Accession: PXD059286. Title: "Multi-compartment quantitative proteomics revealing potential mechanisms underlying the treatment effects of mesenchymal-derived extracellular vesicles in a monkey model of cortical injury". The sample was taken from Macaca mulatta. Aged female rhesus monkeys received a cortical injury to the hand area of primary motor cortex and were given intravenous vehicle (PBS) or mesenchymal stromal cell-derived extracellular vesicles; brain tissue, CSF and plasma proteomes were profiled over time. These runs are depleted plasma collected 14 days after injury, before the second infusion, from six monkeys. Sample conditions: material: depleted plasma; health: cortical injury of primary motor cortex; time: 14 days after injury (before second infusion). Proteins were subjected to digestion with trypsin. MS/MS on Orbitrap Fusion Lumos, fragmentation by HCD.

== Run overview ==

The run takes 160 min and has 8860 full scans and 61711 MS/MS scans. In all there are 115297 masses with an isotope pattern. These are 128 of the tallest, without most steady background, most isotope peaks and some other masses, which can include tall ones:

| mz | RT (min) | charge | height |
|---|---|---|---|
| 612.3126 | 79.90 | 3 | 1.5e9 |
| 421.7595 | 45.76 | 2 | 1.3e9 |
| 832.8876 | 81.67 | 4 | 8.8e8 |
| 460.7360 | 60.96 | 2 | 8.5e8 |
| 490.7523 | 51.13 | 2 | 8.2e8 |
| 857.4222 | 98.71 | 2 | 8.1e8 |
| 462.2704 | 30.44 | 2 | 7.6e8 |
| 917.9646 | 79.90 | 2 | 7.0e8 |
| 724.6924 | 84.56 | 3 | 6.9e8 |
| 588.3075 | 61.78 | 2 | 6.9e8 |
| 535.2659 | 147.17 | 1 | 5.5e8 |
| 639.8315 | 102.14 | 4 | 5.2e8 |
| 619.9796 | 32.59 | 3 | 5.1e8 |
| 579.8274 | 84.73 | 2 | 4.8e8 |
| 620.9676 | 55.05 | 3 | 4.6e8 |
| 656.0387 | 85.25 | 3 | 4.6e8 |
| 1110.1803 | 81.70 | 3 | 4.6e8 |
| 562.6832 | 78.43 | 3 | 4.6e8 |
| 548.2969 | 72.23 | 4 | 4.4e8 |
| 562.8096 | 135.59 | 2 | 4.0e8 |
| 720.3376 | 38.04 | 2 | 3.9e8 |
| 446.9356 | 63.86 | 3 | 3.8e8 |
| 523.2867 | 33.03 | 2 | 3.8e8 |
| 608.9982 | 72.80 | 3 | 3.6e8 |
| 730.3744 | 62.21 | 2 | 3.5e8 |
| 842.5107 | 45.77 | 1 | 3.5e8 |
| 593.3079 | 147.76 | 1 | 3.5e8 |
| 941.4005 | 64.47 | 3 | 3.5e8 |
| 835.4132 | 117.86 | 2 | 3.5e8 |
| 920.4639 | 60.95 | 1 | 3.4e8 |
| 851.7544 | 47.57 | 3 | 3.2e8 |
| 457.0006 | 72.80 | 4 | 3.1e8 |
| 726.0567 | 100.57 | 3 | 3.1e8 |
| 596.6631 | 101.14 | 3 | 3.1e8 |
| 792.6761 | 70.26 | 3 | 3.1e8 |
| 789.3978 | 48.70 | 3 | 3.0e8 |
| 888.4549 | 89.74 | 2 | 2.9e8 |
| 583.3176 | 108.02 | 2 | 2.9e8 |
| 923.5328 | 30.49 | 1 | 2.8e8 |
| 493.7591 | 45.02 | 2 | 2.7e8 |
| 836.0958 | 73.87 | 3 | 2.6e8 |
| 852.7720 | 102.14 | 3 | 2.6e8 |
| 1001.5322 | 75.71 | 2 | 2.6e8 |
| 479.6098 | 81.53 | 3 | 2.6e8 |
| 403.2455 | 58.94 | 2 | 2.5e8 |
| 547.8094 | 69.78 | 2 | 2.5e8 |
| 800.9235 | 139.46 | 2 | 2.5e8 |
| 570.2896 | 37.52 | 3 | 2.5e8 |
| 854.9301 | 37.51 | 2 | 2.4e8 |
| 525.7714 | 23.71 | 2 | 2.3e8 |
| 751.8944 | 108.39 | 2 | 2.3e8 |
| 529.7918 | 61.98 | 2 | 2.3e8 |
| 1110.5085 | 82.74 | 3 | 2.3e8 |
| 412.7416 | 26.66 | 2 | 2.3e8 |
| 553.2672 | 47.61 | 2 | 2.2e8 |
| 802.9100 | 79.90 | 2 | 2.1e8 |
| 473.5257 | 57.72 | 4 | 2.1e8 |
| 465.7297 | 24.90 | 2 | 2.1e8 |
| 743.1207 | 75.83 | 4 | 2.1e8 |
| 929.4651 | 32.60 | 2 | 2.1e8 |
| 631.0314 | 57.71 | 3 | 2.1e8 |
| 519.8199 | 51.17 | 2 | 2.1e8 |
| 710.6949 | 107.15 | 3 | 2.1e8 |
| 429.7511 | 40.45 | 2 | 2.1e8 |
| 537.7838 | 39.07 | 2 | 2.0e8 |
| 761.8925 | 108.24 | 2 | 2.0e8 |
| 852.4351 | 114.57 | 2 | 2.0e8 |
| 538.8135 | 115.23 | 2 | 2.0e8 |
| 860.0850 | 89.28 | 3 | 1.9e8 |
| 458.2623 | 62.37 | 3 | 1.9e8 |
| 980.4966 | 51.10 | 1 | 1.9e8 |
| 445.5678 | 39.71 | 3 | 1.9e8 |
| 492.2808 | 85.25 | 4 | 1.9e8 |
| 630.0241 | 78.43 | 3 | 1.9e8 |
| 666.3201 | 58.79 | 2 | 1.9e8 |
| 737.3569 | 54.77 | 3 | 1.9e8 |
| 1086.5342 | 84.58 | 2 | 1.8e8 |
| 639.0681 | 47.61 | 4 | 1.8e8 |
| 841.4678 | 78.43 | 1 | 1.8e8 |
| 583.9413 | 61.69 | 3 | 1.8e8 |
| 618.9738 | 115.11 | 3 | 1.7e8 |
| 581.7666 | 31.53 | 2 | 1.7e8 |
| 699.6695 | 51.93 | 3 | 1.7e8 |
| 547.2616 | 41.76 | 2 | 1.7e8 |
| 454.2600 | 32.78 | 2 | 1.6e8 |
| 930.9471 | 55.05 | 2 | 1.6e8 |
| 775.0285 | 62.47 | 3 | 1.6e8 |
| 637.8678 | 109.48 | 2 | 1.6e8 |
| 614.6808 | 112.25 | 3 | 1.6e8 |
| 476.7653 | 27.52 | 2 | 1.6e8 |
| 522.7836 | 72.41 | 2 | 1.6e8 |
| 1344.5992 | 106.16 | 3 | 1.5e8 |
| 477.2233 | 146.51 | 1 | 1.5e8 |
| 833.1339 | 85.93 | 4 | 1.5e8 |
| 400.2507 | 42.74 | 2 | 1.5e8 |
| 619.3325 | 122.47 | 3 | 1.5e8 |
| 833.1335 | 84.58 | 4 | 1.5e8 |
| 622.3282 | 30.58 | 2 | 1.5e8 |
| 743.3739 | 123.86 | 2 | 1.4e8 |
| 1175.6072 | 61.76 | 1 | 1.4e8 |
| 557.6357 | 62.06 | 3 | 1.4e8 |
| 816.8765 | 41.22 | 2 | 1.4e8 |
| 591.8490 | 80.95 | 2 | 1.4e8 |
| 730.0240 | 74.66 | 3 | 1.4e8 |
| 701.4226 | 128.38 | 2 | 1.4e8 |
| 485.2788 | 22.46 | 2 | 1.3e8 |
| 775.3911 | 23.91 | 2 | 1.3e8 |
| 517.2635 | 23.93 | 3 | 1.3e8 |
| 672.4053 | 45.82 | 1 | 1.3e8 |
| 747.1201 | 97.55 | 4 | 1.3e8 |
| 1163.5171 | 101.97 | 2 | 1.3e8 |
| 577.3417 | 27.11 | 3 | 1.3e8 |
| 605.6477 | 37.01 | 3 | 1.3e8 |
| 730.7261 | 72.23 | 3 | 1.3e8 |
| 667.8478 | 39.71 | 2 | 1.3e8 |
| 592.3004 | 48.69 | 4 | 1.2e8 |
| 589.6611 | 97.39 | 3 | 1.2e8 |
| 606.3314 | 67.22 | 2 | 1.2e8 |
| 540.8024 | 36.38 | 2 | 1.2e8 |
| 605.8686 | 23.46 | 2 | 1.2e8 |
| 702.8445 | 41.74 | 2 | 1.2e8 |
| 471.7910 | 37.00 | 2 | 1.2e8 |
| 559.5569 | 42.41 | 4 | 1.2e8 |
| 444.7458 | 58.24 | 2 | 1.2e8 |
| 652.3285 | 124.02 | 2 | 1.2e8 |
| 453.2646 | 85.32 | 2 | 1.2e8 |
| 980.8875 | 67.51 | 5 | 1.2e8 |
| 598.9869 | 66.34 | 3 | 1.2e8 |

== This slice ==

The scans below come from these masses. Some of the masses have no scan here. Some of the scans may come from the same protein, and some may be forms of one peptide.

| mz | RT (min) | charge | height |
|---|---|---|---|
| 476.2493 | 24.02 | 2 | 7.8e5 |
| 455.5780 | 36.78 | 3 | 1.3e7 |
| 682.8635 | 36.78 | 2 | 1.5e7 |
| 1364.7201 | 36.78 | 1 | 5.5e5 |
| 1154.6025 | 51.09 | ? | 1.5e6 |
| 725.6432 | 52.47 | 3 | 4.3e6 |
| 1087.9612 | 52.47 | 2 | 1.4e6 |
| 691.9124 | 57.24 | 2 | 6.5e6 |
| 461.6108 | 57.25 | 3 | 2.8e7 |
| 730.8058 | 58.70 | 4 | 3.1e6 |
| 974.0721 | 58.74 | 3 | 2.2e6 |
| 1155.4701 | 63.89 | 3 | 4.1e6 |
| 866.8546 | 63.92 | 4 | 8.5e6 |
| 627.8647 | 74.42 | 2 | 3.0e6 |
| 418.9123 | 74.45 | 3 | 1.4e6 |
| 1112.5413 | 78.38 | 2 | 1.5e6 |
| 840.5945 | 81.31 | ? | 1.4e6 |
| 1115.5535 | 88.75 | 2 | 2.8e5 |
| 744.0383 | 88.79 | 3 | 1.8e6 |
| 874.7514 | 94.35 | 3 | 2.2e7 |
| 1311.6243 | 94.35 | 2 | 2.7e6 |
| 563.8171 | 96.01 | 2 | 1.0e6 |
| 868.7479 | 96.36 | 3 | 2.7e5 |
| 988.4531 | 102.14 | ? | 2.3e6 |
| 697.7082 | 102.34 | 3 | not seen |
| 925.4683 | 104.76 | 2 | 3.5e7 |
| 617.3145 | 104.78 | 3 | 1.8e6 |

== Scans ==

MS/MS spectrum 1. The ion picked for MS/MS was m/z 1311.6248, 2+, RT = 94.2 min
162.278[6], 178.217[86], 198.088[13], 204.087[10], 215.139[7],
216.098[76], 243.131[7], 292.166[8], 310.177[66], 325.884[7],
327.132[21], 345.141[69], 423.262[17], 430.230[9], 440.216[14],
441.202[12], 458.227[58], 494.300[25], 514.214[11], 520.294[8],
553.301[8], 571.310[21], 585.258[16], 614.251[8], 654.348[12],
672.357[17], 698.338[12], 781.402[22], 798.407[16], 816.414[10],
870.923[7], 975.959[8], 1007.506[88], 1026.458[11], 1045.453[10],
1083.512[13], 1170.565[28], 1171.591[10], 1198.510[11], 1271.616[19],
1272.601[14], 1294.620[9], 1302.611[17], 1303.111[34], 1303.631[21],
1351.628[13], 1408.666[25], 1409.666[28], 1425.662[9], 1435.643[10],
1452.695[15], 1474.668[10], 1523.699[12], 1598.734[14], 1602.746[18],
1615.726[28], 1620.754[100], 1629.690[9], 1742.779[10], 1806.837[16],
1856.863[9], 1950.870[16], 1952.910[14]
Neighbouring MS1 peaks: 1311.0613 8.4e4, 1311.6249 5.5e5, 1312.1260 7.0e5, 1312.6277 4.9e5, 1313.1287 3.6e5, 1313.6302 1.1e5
Best candidate: NTEILTGSWPDHTYPEGTEAIYK (confidence 99%)
Fragment annotation:
y14+	1620.75
y9+	1007.51
b2+	216.10
b3+	345.14
y2+	310.18
b4+	458.23
parent-NH3++	1303.11
y10+	1170.57
y12+ isotope	1409.67
b14+	1615.73
y4+	494.30
y12+	1408.67
y7+	781.40
b5+	571.31
b3-H2O+	327.13
y11+	1271.62
y14-H2O+	1602.75
parent-H2O++	1302.61
b6+	672.36
y3+	423.26
b8-H2O+	798.41
y17+	1950.87
y15+	1806.84
b13+	1452.70
b4-H2O+	440.22
b14-NH3+	1598.73
b12+	1351.63
b2-H2O+	198.09
b6-H2O+	654.35
b4-NH3+	441.20
y13+	1523.70
internal-PEGTE	514.21
y18++	1026.46
b8+	816.41
b13-NH3+	1435.64
a4+	430.23
y17++	975.96
y2-H2O+	292.17
b5-H2O+	553.30
internal-LT	215.14

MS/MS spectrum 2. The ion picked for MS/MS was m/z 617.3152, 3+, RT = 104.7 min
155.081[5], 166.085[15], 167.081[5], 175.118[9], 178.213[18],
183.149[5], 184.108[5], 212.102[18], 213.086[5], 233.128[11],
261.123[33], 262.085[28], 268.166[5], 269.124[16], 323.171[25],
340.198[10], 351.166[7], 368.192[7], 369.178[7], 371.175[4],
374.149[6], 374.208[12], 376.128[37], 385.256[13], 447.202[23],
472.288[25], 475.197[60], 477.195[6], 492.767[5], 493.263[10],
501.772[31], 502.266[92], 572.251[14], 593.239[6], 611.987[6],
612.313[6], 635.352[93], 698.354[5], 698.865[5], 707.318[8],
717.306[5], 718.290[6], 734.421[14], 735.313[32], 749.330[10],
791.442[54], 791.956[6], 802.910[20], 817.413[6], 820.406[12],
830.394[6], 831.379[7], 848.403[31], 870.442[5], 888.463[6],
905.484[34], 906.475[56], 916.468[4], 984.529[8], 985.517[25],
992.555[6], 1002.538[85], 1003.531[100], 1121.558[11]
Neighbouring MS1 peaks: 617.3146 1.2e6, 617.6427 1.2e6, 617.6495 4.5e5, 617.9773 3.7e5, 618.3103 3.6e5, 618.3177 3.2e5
Best candidate: TC[+57.0215]NVPYIPNGVYSPLR (confidence 99%)
Fragment annotation:
y5+	635.35
y9+	1002.54
b4+	475.20
y7+	791.44
b3+	376.13
y8+	905.48
internal-PY	261.12
b6+	735.31
y9++	501.77
b7+	848.40
b2+	262.09
y9-NH3+	985.52
y4+	472.29
a4+	447.20
internal-PN	212.10
internal-PNG	269.12
b5+	572.25
y6+	734.42
y3+	385.26
a7+	820.41
internal-PYI	374.21
internal-PY-CO	233.13
y9-NH3++	493.26
y1+	175.12
y9-H2O+	984.53
a6+	707.32
internal-PNGV	368.19
b7-NH3+	831.38
b6-NH3+	718.29
internal-C[+57.0215]NV	374.15
y8-NH3+	888.46
b7-H2O+	830.39
b6-H2O+	717.31
internal-PN-CO	184.11
y9-H2O++	492.77

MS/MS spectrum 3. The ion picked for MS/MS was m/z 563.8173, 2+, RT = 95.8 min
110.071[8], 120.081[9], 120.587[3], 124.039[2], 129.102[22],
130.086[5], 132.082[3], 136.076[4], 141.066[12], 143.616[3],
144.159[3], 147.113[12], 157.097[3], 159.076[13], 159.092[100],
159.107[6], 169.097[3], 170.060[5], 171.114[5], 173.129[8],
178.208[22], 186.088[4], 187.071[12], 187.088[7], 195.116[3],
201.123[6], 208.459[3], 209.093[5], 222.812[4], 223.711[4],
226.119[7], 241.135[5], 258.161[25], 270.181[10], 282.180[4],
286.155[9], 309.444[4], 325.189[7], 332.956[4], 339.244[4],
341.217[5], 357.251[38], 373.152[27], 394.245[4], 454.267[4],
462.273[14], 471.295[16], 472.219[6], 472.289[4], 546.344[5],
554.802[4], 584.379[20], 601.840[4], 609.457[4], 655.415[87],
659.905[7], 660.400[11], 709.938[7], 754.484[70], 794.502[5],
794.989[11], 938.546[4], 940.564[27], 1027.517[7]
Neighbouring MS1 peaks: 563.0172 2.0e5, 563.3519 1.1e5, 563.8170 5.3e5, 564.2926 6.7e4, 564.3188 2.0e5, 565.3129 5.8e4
Best candidate: GEWVALNPLK (confidence 99%)
Fragment annotation:
immonium W	159.09
y6+	655.42
y7+	754.48
y3+	357.25
b3+	373.15
y8+	940.56
internal-WV-CO	258.16
y1-H2O+	129.10
y5+	584.38
y4+	471.30
y8-NH3++	462.27
a2+	159.08
b2+	187.07
y1+	147.11
internal-WV	286.16
internal-LNP	325.19
b4+	472.22
internal-VA	171.11
y1-NH3+	130.09
y4-NH3+	454.27

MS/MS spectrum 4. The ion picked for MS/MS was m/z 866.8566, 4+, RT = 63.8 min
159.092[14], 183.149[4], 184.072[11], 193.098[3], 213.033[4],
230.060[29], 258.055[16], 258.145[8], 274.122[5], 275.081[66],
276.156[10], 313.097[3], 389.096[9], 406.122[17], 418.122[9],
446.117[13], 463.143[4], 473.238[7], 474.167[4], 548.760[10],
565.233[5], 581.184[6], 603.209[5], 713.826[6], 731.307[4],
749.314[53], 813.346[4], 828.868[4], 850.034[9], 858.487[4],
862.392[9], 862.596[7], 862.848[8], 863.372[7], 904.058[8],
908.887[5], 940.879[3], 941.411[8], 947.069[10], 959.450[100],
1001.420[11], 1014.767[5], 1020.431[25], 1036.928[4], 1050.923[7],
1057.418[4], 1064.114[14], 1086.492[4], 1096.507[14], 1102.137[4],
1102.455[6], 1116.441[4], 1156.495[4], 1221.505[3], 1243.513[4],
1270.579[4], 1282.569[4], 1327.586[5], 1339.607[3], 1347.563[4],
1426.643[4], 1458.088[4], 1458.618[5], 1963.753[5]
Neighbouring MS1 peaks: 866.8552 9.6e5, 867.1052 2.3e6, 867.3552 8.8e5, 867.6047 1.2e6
Best candidate: C[+57.0215]NMGYEYSERGDSVC[+57.0215]TESGWHPLPSC[+57.0215]EEK (confidence 99%)
Fragment annotation:
y8+	959.45
b2+	275.08
y6+	749.31
y26+++	1020.43
b3+	406.12
b2-NH3+	258.06
y27+++	1064.11
immonium W	159.09
y9+	1096.51
b4-NH3+	446.12
y25+++	1001.42
y9++	548.76
y2+	276.16
y24+++	947.07
b3-NH3+	389.10
y7+	862.39
y23+++	904.06
y2-H2O+	258.15
parent-NH3++++ isotope	862.85
parent-NH3++++	862.60
y12++	713.83
y15++	908.89
y4+	565.23
internal-PSC[+57.0215]EE	603.21
b4+	463.14
y12+	1426.64
y6-H2O+	731.31
y14++	828.87
y28+++	1102.14
internal-PSC[+57.0215]E	474.17
y11+	1339.61

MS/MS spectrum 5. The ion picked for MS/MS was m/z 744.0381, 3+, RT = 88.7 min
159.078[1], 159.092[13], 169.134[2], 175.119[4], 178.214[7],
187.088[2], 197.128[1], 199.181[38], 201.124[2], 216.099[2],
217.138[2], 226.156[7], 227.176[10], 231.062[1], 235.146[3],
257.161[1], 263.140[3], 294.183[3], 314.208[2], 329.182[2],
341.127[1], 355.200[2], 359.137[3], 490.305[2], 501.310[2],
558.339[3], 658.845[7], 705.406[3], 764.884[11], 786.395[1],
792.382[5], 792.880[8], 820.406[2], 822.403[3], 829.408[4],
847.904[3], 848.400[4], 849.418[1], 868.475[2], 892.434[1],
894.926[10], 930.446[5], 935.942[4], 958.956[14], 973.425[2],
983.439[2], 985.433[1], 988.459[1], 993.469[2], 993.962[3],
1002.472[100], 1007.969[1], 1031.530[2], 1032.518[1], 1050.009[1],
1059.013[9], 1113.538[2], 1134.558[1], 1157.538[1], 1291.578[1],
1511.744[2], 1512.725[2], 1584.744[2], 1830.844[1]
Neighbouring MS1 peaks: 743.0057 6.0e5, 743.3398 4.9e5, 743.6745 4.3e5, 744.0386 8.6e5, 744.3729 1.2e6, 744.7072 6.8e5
Best candidate: IISGAMEPDREYYFGQVVR (confidence 99%)
Fragment annotation:
y17++	1002.47
a2+	199.18
y16++	958.96
y12++	764.88
y14++	894.93
b2+	227.18
y18++	1059.01
y10++	658.85
y15++	930.45
y1+	175.12
y13++	829.41
y17-NH3++	993.96
y6+	705.41
y5+	558.34
y7+	868.48
y12-NH3+	1511.74
y17-H2O++	993.47
internal-SGA	216.10
internal-IS	201.12
y8+	1031.53
b3+	314.21
y13-H2O++	820.41
internal-ISGA	329.18
y18-H2O++	1050.01
y2-NH3+	257.16

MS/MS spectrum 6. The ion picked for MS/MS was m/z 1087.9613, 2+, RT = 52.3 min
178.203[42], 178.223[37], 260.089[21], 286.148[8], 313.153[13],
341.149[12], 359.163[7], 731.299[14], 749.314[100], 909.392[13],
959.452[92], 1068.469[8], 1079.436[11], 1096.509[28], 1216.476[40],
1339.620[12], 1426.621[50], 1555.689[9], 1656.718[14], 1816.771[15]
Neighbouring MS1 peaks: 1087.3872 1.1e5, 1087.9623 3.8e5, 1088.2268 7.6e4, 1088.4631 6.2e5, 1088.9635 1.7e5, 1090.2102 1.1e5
Relative to scan 4, this peptide measures about 1289.49 Da lighter. The peaks in common include scan 4's y6+, y8+, y9+ and y11+.
Best candidate: GDSVC[+57.0215]TESGWHPLPSC[+57.0215]EEK (confidence 90%)
Fragment annotation:
y6+	749.31
y8+	959.45
b13+	1426.62
b11+	1216.48
y9+	1096.51
b3+	260.09
y15+	1816.77
y6-H2O+	731.30
y14+	1656.72
b4-H2O+	341.15
y11+	1339.62
parent-NH3++	1079.44
y13+	1555.69
b4+	359.16

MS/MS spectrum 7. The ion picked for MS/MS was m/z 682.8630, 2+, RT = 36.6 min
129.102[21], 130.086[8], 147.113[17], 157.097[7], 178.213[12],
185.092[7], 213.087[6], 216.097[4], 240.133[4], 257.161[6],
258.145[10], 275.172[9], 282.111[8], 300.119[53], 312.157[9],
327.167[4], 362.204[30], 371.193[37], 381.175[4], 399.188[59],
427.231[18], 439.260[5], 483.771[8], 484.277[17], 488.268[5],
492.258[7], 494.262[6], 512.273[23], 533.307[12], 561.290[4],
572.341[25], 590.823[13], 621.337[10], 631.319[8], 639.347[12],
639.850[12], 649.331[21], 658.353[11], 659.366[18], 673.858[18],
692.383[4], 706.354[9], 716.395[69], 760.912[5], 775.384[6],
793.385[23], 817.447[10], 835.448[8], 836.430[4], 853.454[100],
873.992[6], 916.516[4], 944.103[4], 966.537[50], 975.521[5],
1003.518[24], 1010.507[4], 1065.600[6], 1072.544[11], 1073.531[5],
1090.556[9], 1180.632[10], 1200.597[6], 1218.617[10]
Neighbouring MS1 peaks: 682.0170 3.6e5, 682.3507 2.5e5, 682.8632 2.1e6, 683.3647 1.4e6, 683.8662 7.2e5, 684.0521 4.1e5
Best candidate: SPDVIHGSPISQK (confidence 99%)
Fragment annotation:
y8+	853.45
y7+	716.40
b4+	399.19
b3+	300.12
y9+	966.54
a4+	371.19
y3+	362.20
y5+	572.34
b10+	1003.52
b8+	793.39
b5+	512.27
y1-H2O+	129.10
b6+	649.33
parent-H2O++	673.86
y8++	427.23
y1+	147.11
a5+	484.28
y11++	590.82
y12++ isotope	639.85
y12++	639.35
y10++	533.31
b11-H2O+	1072.54
y2-NH3+	258.15
a6+	621.34
b12+	1218.62
y11+	1180.63
internal-PDV	312.16
b7+	706.35
y2+	275.17
b11+	1090.56
y1-NH3+	130.09
y9++	483.77
y8-H2O+	835.45
b3-H2O+	282.11
b6-H2O+	631.32
a2+	157.10
b2+	185.09
y10+	1065.60
internal-PD	213.09
y2-H2O+	257.16
b12-H2O+	1200.60
b5-H2O+	494.26
a10+	975.52
y8-NH3+	836.43
b4-H2O+	381.18
internal-SQ	216.10

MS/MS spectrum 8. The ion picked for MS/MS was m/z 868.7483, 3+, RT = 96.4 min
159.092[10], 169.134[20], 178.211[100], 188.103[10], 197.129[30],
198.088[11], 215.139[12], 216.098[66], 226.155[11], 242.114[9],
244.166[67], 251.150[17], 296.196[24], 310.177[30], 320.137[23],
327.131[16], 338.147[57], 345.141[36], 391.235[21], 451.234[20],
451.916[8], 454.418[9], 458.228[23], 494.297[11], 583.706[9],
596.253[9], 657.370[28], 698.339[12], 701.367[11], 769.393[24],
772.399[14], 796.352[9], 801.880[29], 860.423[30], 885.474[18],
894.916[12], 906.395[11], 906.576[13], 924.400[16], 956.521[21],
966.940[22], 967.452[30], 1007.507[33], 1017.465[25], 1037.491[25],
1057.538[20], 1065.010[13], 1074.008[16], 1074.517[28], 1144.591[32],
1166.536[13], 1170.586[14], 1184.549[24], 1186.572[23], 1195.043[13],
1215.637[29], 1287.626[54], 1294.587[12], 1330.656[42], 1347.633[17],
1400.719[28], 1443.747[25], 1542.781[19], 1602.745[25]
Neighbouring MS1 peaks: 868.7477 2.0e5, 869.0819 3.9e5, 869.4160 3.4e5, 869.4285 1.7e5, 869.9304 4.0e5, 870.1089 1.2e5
Relative to scan 1, this peptide measures about 18.01 Da lighter. The peaks in common include scan 1's b2+, b3+, b4+, y2+, y4+ and y9+. Shifted by that mass, divided by the ion's charge: scan 1's y14+ to 1602.75, y17++ to 966.94, y18++ to 1017.47.
Best candidate: NTEILTGSWPD[-18.0106]HTYPEGTEAIYK (confidence 50%); alternatively NTEILTGSWPDHT[-18.0106]YPEGTEAIYK (confidence 35%); alternatively other (confidence 15%)
Fragment annotation under the best match:
b2+	216.10
b3+	345.14
y9+	1007.51
y2+	310.18
y14++	801.88
y19++ isotope	1074.52
y14+	1602.75
y18++	1017.47
b4+	458.23
y17++	966.94
b3-H2O+	327.13
y19++	1074.01
y19-H2O++	1065.01
y15++	894.92
b2-H2O+	198.09
y4+	494.30
immonium W	159.09
a2+	188.10

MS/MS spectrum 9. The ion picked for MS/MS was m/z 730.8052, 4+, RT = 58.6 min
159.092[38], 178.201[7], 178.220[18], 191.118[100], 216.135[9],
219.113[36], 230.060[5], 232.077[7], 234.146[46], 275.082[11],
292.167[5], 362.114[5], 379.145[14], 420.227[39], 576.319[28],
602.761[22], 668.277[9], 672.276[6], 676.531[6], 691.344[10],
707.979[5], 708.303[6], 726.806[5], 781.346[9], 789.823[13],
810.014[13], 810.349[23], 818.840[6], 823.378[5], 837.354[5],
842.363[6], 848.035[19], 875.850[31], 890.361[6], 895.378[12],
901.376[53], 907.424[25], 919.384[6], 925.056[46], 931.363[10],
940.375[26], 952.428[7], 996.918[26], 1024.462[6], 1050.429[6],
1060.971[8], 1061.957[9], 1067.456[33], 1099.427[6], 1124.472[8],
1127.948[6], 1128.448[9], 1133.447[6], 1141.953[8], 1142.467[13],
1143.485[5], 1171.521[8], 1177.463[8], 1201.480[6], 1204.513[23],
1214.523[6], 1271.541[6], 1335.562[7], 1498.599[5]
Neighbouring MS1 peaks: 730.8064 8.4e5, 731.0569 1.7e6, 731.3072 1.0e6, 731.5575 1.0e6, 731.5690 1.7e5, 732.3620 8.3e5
Best candidate: FAC[+57.0215]NSGYKIEGDNEMHC[+57.0215]SEDGVWSK (confidence 99%)
Fragment annotation:
a2+	191.12
y23+++	901.38
y24+++	925.06
y2+	234.15
y3+	420.23
immonium W	159.09
b2+	219.11
y9+	1067.46
y15++	875.85
y5+	576.32
y17++	996.92
y16++	940.38
y8+	907.42
y10+	1204.51
y21+++ isotope	810.35
y10++	602.76
y22+++	848.04
b3+	379.15
y13++	789.82
y21+++	810.01
internal-C[+57.0215]N	275.08
y6+	691.34
y16-H2O++	931.36
y11++	668.28
y2-H2O+	216.14
y18++	1060.97
internal-AC[+57.0215]	232.08
y11+	1335.56
y21++	1214.52
y22++	1271.54
b9-NH3+	1024.46
b21++	1201.48
y9-NH3+	1050.43
internal-C[+57.0215]NS	362.11
internal-YK	292.17

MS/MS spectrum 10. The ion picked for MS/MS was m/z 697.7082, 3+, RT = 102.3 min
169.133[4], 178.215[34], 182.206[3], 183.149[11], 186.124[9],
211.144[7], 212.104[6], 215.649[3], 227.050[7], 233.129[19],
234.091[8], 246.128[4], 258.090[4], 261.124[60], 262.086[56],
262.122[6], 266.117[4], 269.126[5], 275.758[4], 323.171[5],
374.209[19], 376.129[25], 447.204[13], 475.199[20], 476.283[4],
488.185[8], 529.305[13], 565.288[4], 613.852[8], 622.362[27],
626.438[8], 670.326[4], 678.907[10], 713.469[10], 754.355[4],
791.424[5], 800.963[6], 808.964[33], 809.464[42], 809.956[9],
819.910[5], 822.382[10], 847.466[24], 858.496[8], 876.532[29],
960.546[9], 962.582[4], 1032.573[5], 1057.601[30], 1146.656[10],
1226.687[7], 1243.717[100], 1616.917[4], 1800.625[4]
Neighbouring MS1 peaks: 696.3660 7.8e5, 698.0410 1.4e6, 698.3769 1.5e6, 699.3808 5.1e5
Compared with scan 2, the neutral mass is about 241.18 Da heavier. Recurring here: that scan's b2+, b3+ and b4+. Shifted by that mass: scan 2's y3+ to 626.44 (y5+ here), y4+ to 713.47 (y6+ here), y5+ to 876.53 (y7+ here), y8+ to 1146.66 (y10+ here), y9+ to 1243.72 (y11+ here).
Best candidate: TC[+57.0215]NVPYIPNGVYSPLRIK (confidence 99%)
Fragment annotation:
y11+	1243.72
internal-PY	261.12
b2+	262.09
y14++ isotope	809.46
y14++	808.96
y7+	876.53
y11++	622.36
b3+	376.13
b4+	475.20
internal-PYI	374.21
internal-PY-CO	233.13
a4+	447.20
internal-IP-CO	183.15
y6+	713.47
y12++	678.91
y10+	1146.66
a2+	234.09
y11-NH3++	613.85
y5+	626.44
y15++	858.50
y11-NH3+	1226.69
internal-IP	211.14
internal-PN	212.10
internal-PNG	269.13
y14+	1616.92
Likely interfering peptide: C[+57.0215]LKDGTFPLPIGQSVTVTR/3 at m/z 697.04, with y4+ 476.28, b7+ 822.38, y8+ 847.47, y9+ 960.55, y10+ 1057.60

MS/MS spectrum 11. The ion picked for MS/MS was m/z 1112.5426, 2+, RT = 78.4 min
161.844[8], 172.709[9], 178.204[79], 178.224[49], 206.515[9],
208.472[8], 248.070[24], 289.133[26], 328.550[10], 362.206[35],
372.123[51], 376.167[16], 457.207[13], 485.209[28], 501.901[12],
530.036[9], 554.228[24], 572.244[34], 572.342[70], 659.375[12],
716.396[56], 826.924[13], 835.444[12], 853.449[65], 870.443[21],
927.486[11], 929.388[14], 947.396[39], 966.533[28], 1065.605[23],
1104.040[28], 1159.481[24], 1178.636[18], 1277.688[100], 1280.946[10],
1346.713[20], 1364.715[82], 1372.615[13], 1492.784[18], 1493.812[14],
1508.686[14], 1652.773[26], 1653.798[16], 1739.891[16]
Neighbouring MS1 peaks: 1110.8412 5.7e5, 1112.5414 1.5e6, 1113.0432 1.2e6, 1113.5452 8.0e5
Against scan 7, this peptide measures about 859.36 Da heavier. Recurring here: scan 7's y3+, y5+, y7+, y8+, y9+ and y10+. Shifted by that mass: that scan's b3+ to 1159.48 (b10+ here), b6+ to 1508.69 (b13+ here), b8+ to 1652.77 (b15+ here).
Best candidate: C[+39.9949]VEISC[+57.0215]KSPDVIHGSPISQK (confidence 70%); alternatively other (confidence 30%)
Fragment annotation:
y12+	1277.69
y13+	1364.72
y5+	572.34
y8+	853.45
y7+	716.40
b3+	372.12
b8+	947.40
y3+	362.21
b5+	572.24
parent-NH3++	1104.04
y9+	966.53
b4+	485.21
internal-C[+57.0215]K	289.13
b15+	1652.77
b10+	1159.48
b5-H2O+	554.23
internal-SC[+57.0215]	248.07
y10+	1065.61
y16++	870.44
y13-H2O+	1346.71
internal-SC[+57.0215]K	376.17
y16+	1739.89
b13+	1508.69
b8-H2O+	929.39
y15++	826.92
y8-H2O+	835.44
y6+	659.38

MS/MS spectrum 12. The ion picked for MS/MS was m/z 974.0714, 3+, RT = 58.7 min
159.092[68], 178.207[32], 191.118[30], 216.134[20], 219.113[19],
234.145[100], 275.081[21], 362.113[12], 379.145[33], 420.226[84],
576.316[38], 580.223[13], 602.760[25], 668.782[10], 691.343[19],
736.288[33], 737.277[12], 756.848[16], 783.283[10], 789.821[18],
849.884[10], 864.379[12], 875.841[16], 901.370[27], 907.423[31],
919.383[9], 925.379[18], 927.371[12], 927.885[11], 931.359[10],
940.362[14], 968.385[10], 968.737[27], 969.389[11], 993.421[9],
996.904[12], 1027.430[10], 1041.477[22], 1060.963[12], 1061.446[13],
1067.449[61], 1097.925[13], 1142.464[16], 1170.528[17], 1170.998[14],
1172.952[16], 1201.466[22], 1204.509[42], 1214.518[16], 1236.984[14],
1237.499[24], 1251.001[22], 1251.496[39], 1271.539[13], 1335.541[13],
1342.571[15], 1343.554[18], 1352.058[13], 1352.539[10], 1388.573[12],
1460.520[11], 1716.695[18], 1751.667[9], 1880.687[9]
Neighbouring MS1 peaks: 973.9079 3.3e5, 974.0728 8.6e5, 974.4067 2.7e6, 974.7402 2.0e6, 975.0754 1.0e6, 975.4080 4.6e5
Same neutral mass as scan 9, in a different charge state and at about the same time. The peaks in common include that scan's y13++, y15++, y16++, y17++, y18++, y21++, y22++ and y23+++.
Best candidate: FAC[+57.0215]NSGYKIEGDNEMHC[+57.0215]SEDGVWSK (confidence 99%)
Fragment annotation:
y2+	234.15
y3+	420.23
immonium W	159.09
y9+	1067.45
y10+	1204.51
b22++ isotope	1251.50
y5+	576.32
b3+	379.15
y8+	907.42
a2+	191.12
y23+++	901.37
y10++	602.76
b22++	1251.00
b9+	1041.48
b21++	1201.47
internal-C[+57.0215]N	275.08
y2-H2O+	216.13
y6+	691.34
b2+	219.11
y13++	789.82
b15+	1716.70
b10+	1170.53
y15++	875.84
y21++	1214.52
b20++	1172.95
b12+	1342.57
y20++	1171.00
y16++	940.36
y11+	1335.54
y22++	1271.54
b5+	580.22
y18++	1060.96
b16++	927.37
y17++	996.90
internal-C[+57.0215]NS	362.11
y16-H2O++	931.36
b7-NH3+	783.28
parent-NH3+++	968.39

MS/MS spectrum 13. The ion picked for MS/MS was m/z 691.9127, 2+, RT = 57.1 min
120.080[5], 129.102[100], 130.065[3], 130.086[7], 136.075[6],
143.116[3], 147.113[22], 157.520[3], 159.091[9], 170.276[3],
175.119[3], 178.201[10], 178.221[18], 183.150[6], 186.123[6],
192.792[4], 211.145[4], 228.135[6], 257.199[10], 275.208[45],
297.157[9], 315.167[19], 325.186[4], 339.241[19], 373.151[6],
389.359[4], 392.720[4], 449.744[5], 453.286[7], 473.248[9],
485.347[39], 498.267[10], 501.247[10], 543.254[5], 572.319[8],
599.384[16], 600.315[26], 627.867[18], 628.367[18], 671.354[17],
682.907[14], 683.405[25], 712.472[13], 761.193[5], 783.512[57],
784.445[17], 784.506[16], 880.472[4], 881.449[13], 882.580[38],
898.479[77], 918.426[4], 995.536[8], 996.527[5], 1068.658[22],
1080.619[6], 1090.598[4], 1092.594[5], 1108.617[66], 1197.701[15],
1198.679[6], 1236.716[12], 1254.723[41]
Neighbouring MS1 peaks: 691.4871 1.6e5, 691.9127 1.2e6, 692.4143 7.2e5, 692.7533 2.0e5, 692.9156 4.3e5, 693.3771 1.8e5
Best candidate: KGEWVALNPLKK (confidence 99%)
Fragment annotation:
y1-H2O+	129.10
b8+	898.48
b10+	1108.62
y7+	783.51
y2+	275.21
y11+	1254.72
y4+	485.35
y8+	882.58
b5+	600.32
parent-NH3++	683.41
y1+	147.11
y9+	1068.66
internal-PLK	339.24
b3+	315.17
y11++ isotope	628.37
y11++	627.87
b6+	671.35
b7+	784.45
y5+	599.38
y10+	1197.70
parent-H2O++	682.91
y6+	712.47
b8-NH3+	881.45
b11+	1236.72
b4+	501.25
y2-H2O+	257.20
b9++	498.27
a4+	473.25
immonium W	159.09
b3-H2O+	297.16
b9+	995.54
a5+	572.32
y1-NH3+	130.09
internal-NPLK	453.29
internal-PL-CO	183.15
b2+	186.12
internal-LN	228.14
internal-GEW	373.15
a10+	1080.62
b8++	449.74
b10-H2O+	1090.60
internal-PL	211.15
b7++	392.72
internal-LNP	325.19
b8-H2O+	880.47

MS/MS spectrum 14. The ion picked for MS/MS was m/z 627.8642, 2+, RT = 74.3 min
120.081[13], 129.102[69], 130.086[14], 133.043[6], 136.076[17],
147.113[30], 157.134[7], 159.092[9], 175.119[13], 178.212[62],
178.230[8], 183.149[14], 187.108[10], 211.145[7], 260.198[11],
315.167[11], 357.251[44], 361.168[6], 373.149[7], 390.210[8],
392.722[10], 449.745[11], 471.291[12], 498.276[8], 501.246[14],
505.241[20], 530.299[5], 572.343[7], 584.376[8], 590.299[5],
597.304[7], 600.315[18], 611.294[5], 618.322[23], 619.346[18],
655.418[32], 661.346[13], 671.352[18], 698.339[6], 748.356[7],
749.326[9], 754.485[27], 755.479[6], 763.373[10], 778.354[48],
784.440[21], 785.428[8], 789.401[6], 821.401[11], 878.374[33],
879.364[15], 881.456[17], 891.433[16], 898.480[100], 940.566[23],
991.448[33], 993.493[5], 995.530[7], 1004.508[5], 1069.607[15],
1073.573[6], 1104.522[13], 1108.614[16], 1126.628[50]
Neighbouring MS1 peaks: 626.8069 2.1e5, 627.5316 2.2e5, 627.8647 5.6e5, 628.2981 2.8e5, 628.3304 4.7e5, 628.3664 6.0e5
Relative to scan 3, the neutral mass is about 128.09 Da heavier. Shared peaks include that scan's y1+, y3+, y4+, y5+, y6+, y7+ and y8+. Shifted by that mass: scan 3's b2+ to 315.17 (b3+ here), b3+ to 501.25 (b4+ here), b4+ to 600.32 (b5+ here).
Best candidate: KGEWVALNPLK (confidence 99%)
Fragment annotation:
b8+	898.48
y1-H2O+	129.10
y10+	1126.63
y3+	357.25
y6+	655.42
y1+	147.11
y7+	754.49
y8+	940.57
b7+	784.44
b6+	671.35
parent-NH3++	619.35
b5+	600.32
b8-NH3+	881.46
b10+	1108.61
y9+	1069.61
y1-NH3+	130.09
b4+	501.25
internal-PL-CO	183.15
y4+	471.29
b8++	449.75
y2+	260.20
b3+	315.17
b7++	392.72
immonium W	159.09
b9++	498.28
y5+	584.38
internal-PL	211.15
internal-GEW	373.15
b9+	995.53

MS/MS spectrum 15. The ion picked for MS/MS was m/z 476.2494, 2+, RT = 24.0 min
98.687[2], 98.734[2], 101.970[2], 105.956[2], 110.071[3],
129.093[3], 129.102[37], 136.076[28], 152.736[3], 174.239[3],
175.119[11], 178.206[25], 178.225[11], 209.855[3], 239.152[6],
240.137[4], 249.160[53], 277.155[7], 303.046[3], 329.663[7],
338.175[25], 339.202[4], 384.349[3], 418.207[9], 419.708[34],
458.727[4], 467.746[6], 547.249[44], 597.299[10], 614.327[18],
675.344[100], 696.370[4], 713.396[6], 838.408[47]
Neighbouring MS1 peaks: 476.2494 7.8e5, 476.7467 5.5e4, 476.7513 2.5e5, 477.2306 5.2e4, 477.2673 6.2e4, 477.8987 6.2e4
Best candidate: IYKENER (confidence 99%)
Fragment annotation:
y5+	675.34
a2+	249.16
y6+	838.41
y4+	547.25
y6++	419.71
immonium Y	136.08
y5++	338.18
y1+	175.12
y3+	418.21
b2+	277.16
y5-NH3++	329.66

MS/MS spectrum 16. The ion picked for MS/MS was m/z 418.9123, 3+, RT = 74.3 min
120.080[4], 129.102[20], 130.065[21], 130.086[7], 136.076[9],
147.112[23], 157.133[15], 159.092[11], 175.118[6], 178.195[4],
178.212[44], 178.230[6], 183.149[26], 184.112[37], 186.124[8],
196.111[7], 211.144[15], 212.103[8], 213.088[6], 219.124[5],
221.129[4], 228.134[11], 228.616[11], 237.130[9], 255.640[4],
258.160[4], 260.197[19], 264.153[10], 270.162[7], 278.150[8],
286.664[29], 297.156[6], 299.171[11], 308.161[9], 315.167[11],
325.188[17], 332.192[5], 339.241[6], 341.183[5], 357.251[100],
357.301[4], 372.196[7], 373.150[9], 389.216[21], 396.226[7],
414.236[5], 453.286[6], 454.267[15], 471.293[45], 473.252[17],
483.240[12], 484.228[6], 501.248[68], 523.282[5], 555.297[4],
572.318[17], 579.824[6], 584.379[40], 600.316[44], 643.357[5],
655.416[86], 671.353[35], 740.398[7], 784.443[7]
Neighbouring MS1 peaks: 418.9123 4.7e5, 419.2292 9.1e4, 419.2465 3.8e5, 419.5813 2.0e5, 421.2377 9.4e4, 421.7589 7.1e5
The same neutral mass as scan 14, in a different charge state and at about the same time. Recurring here: scan 14's b6+, b7+, y1+, y2+, y3+, y4+, y5+ and y6+.
Best candidate: KGEWVALNPLK (confidence 99%)
Fragment annotation:
y3+	357.25
y6+	655.42
b4+	501.25
y4+	471.29
b5+	600.32
y5+	584.38
b6+	671.35
internal-PL-CO	183.15
y1+	147.11
y1-H2O+	129.10
y2+	260.20
a4+	473.25
a5+	572.32
internal-LNP	325.19
y4-NH3+	454.27
internal-PL	211.14
b4-H2O+	483.24
b3+	315.17
immonium W	159.09
internal-ALN	299.17
internal-LN	228.13
internal-GEW	373.15
b2+	186.12
internal-NP	212.10
y1-NH3+	130.09
internal-ALNP	396.23
b7+	784.44
b3-H2O+	297.16
y3-H2O+	339.24
y4-H2O+	453.29
a6+	643.36

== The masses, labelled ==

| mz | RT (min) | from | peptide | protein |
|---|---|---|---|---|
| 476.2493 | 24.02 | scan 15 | IYKENER | CFH |
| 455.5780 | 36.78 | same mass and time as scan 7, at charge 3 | SPDVIHGSPISQK | CFH |
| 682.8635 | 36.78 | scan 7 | SPDVIHGSPISQK | CFH |
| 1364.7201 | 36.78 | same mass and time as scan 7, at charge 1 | SPDVIHGSPISQK | CFH |
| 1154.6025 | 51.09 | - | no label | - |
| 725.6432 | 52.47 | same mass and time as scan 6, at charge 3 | GDSVC[+57.0215]TESGWHPLPSC[+57.0215]EEK | CFH |
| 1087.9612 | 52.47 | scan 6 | GDSVC[+57.0215]TESGWHPLPSC[+57.0215]EEK | CFH |
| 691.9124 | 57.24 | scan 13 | KGEWVALNPLKK | CFH |
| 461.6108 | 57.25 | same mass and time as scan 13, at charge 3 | KGEWVALNPLKK | CFH |
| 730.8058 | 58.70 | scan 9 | FAC[+57.0215]NSGYKIEGDNEMHC[+57.0215]SEDGVWSK | CFH |
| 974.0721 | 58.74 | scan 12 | FAC[+57.0215]NSGYKIEGDNEMHC[+57.0215]SEDGVWSK | CFH |
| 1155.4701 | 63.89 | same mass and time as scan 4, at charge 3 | C[+57.0215]NMGYEYSERGDSVC[+57.0215]TESGWHPLPSC[+57.0215]EEK | CFH |
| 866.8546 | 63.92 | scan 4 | C[+57.0215]NMGYEYSERGDSVC[+57.0215]TESGWHPLPSC[+57.0215]EEK | CFH |
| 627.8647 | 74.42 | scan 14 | KGEWVALNPLK | CFH |
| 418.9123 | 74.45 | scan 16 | KGEWVALNPLK | CFH |
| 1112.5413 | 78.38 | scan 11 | C[+39.9949]VEISC[+57.0215]KSPDVIHGSPISQK (uncertain) | CFH, if the peptide is right |
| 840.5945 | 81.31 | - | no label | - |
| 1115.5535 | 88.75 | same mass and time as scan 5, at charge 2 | IISGAMEPDREYYFGQVVR | CFH |
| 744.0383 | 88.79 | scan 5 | IISGAMEPDREYYFGQVVR | CFH |
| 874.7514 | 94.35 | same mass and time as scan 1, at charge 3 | NTEILTGSWPDHTYPEGTEAIYK | CFH |
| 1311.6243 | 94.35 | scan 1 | NTEILTGSWPDHTYPEGTEAIYK | CFH |
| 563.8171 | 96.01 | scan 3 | GEWVALNPLK | CFH |
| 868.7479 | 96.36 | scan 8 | NTEILTGSWPD[-18.0106]HTYPEGTEAIYK (site uncertain) | CFH |
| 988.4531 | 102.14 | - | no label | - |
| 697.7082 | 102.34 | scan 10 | TC[+57.0215]NVPYIPNGVYSPLRIK | CFH |
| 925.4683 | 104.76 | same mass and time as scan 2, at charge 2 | TC[+57.0215]NVPYIPNGVYSPLR | CFH |
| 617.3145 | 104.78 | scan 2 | TC[+57.0215]NVPYIPNGVYSPLR | CFH |

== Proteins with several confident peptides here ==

- Scans 1, 2, 3, 4, 5, 6, 7, 8, 9, 10, 12, 13, 14, 15 and 16: 12 peptides of Complement factor H (CFH, H9H3P6). These scans cover residues 29-51, 68-79, 157-200, 212-224, 226-232 and 237-283 of its 1235 residues. Scan 11 may belong here too.